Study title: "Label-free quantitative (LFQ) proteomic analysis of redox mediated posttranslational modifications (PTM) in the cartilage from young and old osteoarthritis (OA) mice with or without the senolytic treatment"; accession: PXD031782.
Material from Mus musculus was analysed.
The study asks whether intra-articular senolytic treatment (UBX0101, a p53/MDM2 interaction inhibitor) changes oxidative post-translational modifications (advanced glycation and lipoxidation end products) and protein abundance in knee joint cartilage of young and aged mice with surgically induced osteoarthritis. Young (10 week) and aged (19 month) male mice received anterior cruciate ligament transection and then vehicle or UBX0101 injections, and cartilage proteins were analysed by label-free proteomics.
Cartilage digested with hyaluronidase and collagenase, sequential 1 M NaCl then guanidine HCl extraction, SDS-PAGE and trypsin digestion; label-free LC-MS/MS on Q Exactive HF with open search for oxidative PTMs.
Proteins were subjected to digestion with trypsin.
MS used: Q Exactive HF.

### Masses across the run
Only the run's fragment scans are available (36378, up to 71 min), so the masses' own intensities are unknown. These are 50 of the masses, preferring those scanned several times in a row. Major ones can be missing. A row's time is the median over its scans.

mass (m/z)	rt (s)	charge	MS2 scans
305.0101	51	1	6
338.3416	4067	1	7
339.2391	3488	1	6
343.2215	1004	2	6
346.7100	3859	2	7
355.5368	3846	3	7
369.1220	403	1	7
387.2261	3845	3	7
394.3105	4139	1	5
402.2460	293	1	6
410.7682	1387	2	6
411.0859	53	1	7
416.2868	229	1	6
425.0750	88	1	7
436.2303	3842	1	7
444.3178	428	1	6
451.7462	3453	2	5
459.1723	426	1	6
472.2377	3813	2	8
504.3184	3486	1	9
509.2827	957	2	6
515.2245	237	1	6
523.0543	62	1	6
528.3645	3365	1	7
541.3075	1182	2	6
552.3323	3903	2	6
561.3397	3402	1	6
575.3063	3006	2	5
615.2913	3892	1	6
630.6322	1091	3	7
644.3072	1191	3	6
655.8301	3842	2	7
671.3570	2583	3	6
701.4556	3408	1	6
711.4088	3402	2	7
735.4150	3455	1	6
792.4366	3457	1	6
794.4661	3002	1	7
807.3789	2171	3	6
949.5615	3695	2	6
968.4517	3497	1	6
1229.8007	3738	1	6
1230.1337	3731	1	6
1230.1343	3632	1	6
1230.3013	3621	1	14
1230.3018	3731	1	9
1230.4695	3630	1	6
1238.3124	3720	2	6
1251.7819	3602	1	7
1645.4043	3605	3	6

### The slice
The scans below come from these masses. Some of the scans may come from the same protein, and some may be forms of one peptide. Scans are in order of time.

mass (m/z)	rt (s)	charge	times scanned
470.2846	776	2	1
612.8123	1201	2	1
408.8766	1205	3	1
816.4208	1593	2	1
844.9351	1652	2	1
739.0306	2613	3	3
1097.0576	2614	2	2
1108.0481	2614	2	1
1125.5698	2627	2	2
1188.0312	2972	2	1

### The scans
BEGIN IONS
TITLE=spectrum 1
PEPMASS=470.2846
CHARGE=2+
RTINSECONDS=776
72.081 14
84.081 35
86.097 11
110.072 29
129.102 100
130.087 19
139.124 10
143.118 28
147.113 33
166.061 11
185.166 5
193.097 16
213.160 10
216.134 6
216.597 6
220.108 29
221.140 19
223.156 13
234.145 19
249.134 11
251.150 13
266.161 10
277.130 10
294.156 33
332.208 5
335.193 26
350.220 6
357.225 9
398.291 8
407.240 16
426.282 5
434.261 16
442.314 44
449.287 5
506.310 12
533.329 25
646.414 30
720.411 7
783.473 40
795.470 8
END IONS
Ion assignments:
y1+	147.113
y2+	234.145
y3+	335.193
y4+	434.261
y5+	533.329
y6+	646.414
y7+	783.473
b2+	294.156
b3+	407.240
b4+	506.310
y1-NH3+	130.087
y2-H2O+	216.134
a1+	129.102
a2+	266.161
internal-IV-CO	185.166
internal-IV	213.160
internal-HI-CO	223.156
internal-HI	251.150
internal-HIV	350.220
internal-HIVV	449.287
imm(V)	72.081
imm(K-NH3)	84.081
imm(L/I)	86.097
imm(H)	110.072
First choice: [Carbamidomethyl]-VHIVVTSK
Confidence: 0.90
From: Collagen alpha-1(XII) chain (Col12a1, Q60847)

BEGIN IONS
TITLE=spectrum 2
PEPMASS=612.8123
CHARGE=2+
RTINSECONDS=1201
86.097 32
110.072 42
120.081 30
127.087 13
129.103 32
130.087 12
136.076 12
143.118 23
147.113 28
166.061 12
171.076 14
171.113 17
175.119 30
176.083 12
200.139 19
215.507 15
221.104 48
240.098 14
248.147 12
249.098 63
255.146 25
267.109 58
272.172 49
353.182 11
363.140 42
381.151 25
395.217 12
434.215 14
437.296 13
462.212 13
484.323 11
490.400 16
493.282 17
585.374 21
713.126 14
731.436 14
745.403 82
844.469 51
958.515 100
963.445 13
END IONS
Ion assignments:
y1+	175.119
y2+	272.172
y4+	484.323
y5+	585.374
y6+	745.403
y7+	844.469
y8+	958.515
b2+	267.109
b3+	381.151
y2-NH3+	255.146
b2-H2O+	249.098
b3-H2O+	363.140
b4-H2O+	462.212
imm(L/I)	86.097
imm(H)	110.072
First choice: EHNVC[Carbamidomethyl]TLVPR
Confidence: 0.99
From: Myeloblastin (Prtn3, Q61096)

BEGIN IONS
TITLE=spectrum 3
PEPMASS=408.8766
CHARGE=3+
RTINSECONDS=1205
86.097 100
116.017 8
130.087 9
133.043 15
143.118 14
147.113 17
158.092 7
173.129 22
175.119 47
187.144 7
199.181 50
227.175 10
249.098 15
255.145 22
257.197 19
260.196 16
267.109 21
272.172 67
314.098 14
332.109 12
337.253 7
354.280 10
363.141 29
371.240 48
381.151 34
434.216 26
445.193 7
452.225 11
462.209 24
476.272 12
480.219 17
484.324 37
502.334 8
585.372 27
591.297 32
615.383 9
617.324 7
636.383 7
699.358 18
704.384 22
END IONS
The same neutral mass as scan 2, in a different charge state and at about the same time. Shared peaks include scan 2's b2+, b3+, y1+, y2+, y4+ and y5+.
Ion assignments:
y1+	175.119
y2+	272.172
y3+	371.240
y4+	484.324
y5+	585.372
b2+	267.109
b3+	381.151
b4+	480.219
y1-NH3+	158.092
y2-NH3+	255.145
b2-H2O+	249.098
b3-H2O+	363.141
b4-H2O+	462.209
a4+	452.225
imm(L/I)	86.097
imm(C(cam))	133.043
First choice: EHNVC[Carbamidomethyl]TLVPR
Confidence: 0.99
From: Myeloblastin (Prtn3, Q61096)

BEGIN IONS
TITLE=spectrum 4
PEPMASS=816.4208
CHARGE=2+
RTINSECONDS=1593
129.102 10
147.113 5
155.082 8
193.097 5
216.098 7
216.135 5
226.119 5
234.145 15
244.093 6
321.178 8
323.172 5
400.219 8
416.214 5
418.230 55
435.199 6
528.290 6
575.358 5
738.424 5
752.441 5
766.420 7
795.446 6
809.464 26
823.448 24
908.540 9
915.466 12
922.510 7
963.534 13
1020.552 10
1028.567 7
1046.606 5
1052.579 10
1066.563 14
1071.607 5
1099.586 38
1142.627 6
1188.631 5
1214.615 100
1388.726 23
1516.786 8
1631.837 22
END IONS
Ion assignments:
y1+	147.113
y2+	234.145
y3+	321.178
y4+	418.230
b3+	435.199
b8+	915.466
b9+	1028.567
b10+	1099.586
b11+	1214.615
y1-H2O+	129.102
y2-H2O+	216.135
y4-H2O+	400.219
p+	1631.837
internal-PQ	226.119
First choice: DYRPQVGVIADPSSK
Confidence: 0.99
From: Collagen alpha-1(XII) chain (Col12a1, Q60847)

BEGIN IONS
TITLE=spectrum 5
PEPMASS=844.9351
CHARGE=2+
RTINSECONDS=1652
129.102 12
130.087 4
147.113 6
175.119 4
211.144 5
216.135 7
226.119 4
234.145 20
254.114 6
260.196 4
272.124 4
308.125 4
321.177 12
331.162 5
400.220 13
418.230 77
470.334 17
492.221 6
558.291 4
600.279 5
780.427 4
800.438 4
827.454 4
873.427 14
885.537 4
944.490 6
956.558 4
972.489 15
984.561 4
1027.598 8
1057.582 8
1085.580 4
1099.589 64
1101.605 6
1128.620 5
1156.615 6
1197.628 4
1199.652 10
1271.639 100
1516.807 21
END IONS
Compared with scan 4, the neutral mass is about 57.03 Da heavier. Recurring here: scan 4's y1+, y2+, y3+ and y4+. Shifted by that mass: scan 4's b3+ to 492.221, b8+ to 972.489, b9+ to 1085.580, b10+ to 1156.615, b11+ to 1271.639.
Ion assignments:
y1+	147.113
y2+	234.145
y3+	321.177
y4+	418.230
y14+	1516.807
b3+	492.221
b7+	873.427
b8+	972.489
b9+	1085.580
b10+	1156.615
b11+	1271.639
y1-H2O+	129.102
y1-NH3+	130.087
y2-H2O+	216.135
y4-H2O+	400.220
a2+	308.125
a8+	944.490
a9+	1057.582
a10+	1128.620
internal-PQ	226.119
internal-PSS-H2O	254.114
internal-PSS	272.124
First choice: [Carbamidomethyl]-DYRPQVGVIADPSSK
Confidence: 0.85
From: Collagen alpha-1(XII) chain (Col12a1, Q60847)

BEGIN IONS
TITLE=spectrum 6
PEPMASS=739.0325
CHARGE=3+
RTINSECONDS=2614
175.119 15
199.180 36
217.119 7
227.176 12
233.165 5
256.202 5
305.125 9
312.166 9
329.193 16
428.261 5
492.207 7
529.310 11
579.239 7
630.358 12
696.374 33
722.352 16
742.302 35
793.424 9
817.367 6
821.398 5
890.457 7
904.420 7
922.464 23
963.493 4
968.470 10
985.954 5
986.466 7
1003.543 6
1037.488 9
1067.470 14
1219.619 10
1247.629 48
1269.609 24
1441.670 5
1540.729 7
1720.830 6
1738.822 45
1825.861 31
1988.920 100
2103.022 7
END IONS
Ion assignments:
y1+	175.119
y3+	329.193
y4+	428.261
y5+	529.310
y6+	630.358
y7+	793.424
y8+	922.464
y9+	1037.488
y11+	1247.629
y13+	1441.670
y14+	1540.729
y15++	821.398
y16+	1738.822
y17+	1825.861
y18+	1988.920
b2+	227.176
b9+	968.470
y3-NH3+	312.166
y16-H2O+	1720.830
y17-H2O++	904.420
y18-H2O++	985.954
a2+	199.180
internal-PTVGD[Cation:Na]	492.207
First choice: IIYSPTVGDPIDEYTTVPGR and a sodium ion in place of a proton (+21.982 Da), position not fixed by the fragments
Confidence: 0.90
From: Collagen alpha-1(XII) chain (Col12a1, Q60847)

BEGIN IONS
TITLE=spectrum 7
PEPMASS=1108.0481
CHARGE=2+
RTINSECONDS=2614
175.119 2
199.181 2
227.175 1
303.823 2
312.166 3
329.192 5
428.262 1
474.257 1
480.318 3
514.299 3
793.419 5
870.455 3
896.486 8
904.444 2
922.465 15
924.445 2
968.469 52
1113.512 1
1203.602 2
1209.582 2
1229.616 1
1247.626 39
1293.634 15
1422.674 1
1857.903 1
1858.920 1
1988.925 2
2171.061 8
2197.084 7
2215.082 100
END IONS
Ion assignments:
y1+	175.119
y3+	329.192
y4+	428.262
y7+	793.419
y8+	922.465
y11+	1247.626
y18+	1988.925
b2+	227.175
b9+	968.469
b12+	1293.634
b13+	1422.674
y3-NH3+	312.166
y8-H2O+	904.444
y11-H2O+	1229.616
a2+	199.181
p+	2215.082
First choice: IIYSPTVGDPIDEYTTVPGR, carrying a sodium ion in place of a proton (+21.982 Da) at an undetermined site
Confidence: 0.40
From: Collagen alpha-1(XII) chain (Col12a1, Q60847), if the peptide is right

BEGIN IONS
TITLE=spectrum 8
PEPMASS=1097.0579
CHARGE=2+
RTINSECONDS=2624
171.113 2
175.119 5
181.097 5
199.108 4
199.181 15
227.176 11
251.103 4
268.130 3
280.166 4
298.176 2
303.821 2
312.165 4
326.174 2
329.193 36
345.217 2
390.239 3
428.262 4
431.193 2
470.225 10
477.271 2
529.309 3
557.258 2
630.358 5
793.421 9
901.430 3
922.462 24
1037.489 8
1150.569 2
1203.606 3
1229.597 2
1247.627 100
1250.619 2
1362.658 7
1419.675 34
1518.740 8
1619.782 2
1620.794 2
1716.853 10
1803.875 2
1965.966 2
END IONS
Relative to scan 6, the neutral mass is about 21.97 Da lighter. Shared peaks include that scan's y3+, y4+, y5+, y6+, y7+, y8+, y9+ and y11+. Moved by the same mass: scan 6's y13+ to 1419.675, y14+ to 1518.740, y16+ to 1716.853, y17+ to 1803.875.
Ion assignments:
y1+	175.119
y3+	329.193
y4+	428.262
y5+	529.309
y6+	630.358
y7+	793.421
y8+	922.462
y9+	1037.489
y10+	1150.569
y11+	1247.627
y12+	1362.658
y13+	1419.675
y14+	1518.740
y15+	1619.782
y16+	1716.853
y17+	1803.875
b2+	227.176
b3+	390.239
b4+	477.271
y3-NH3+	312.165
a2+	199.181
internal-PT-CO	171.113
internal-PT-H2O	181.097
internal-PT	199.108
internal-YS	251.103
internal-PTV-H2O	280.166
internal-PTV	298.176
internal-DPI	326.174
internal-PTVGD	470.225
y15+ isotope	1620.794
First choice: IIYSPTVGDPIDEYTTVPGR
Confidence: 0.99
From: Collagen alpha-1(XII) chain (Col12a1, Q60847)

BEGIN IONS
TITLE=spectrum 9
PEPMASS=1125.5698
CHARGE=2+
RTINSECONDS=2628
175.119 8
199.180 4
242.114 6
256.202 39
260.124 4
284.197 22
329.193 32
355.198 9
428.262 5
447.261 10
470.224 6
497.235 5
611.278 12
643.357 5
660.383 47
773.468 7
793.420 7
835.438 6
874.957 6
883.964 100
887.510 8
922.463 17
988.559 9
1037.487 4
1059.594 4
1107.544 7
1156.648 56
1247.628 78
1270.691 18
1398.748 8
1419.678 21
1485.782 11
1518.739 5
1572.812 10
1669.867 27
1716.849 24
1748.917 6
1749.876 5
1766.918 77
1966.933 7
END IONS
Against scan 8, this peptide measures about 57.02 Da heavier. Recurring here: scan 8's y4+, y7+, y8+, y9+, y11+, y13+, y14+ and y16+. Moved by the same mass: scan 8's b2+ to 284.197, b3+ to 447.261.
Ion assignments:
y1+	175.119
y3+	329.193
y4+	428.262
y7+	793.420
y8+	922.463
y9+	1037.487
y11+	1247.628
y13+	1419.678
y14+	1518.739
y16+	1716.849
y18+	1966.933
b2+	284.197
b3+	447.261
a2+	256.202
internal-PTVG	355.198
internal-PTVGD	470.224
First choice: [Carbamidomethyl]-IIYSPTVGDPIDEYTTVPGR
Confidence: 0.70
From: Collagen alpha-1(XII) chain (Col12a1, Q60847), if the peptide is right

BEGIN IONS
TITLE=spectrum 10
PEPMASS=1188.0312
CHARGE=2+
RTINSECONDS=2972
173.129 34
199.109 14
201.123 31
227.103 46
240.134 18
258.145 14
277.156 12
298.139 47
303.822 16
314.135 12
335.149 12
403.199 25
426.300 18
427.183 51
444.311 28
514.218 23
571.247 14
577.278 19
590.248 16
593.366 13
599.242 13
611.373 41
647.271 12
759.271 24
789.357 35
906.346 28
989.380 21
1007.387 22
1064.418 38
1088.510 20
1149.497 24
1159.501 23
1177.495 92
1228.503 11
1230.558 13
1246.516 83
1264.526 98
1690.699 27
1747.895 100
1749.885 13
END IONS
Ion assignments:
b6+	599.242
b7+	759.271
b8+	906.346
b9+	1007.387
b10+	1064.418
b11+	1177.495
b12+	1264.526
b16+	1690.699
b9-H2O+	989.380
b12-H2O+	1246.516
a6+	571.247
a11+	1149.497
internal-GLS-H2O	240.134
internal-GLS	258.145
internal-PEA	298.139
internal-SPE	314.135
internal-PEAE	427.183
internal-PEAEY	590.248
internal-PEAEYG	647.271
First choice: GSETSHC[Carbamidomethyl]FTGLSPEAEYGVTVF
Confidence: 0.90
From: Collagen alpha-1(XII) chain (Col12a1, Q60847)

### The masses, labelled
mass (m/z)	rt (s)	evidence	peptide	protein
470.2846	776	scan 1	[Carbamidomethyl]-VHIVVTSK	Col12a1
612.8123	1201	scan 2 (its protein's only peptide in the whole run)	EHNVC[Carbamidomethyl]TLVPR	Prtn3 (rests on one peptide)
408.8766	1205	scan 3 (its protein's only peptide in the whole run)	EHNVC[Carbamidomethyl]TLVPR	Prtn3 (rests on one peptide)
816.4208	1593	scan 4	DYRPQVGVIADPSSK	Col12a1
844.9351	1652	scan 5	[Carbamidomethyl]-DYRPQVGVIADPSSK	Col12a1
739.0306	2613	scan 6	IIYSPTVGDPIDEYTTVPGR with a sodium ion in place of a proton (+21.982 Da) (unlocalised)	Col12a1
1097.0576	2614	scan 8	IIYSPTVGDPIDEYTTVPGR	Col12a1
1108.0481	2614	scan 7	IIYSPTVGDPIDEYTTVPGR and a sodium ion in place of a proton (+21.982 Da), position not fixed by the fragments (only a guess)	Col12a1, if the peptide is right
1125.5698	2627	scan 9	[Carbamidomethyl]-IIYSPTVGDPIDEYTTVPGR (uncertain)	Col12a1, if the peptide is right
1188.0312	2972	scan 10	GSETSHC[Carbamidomethyl]FTGLSPEAEYGVTVF	Col12a1

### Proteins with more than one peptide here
- Scans 1, 4, 5, 6, 8 and 10: 4 peptides of Collagen alpha-1(XII) chain (Col12a1, Q60847). These scans cover residues 2059-2078, 2254-2275, 2605-2619 and 2653-2660 of its 3120 residues. Scans 7 and 9 may belong here too.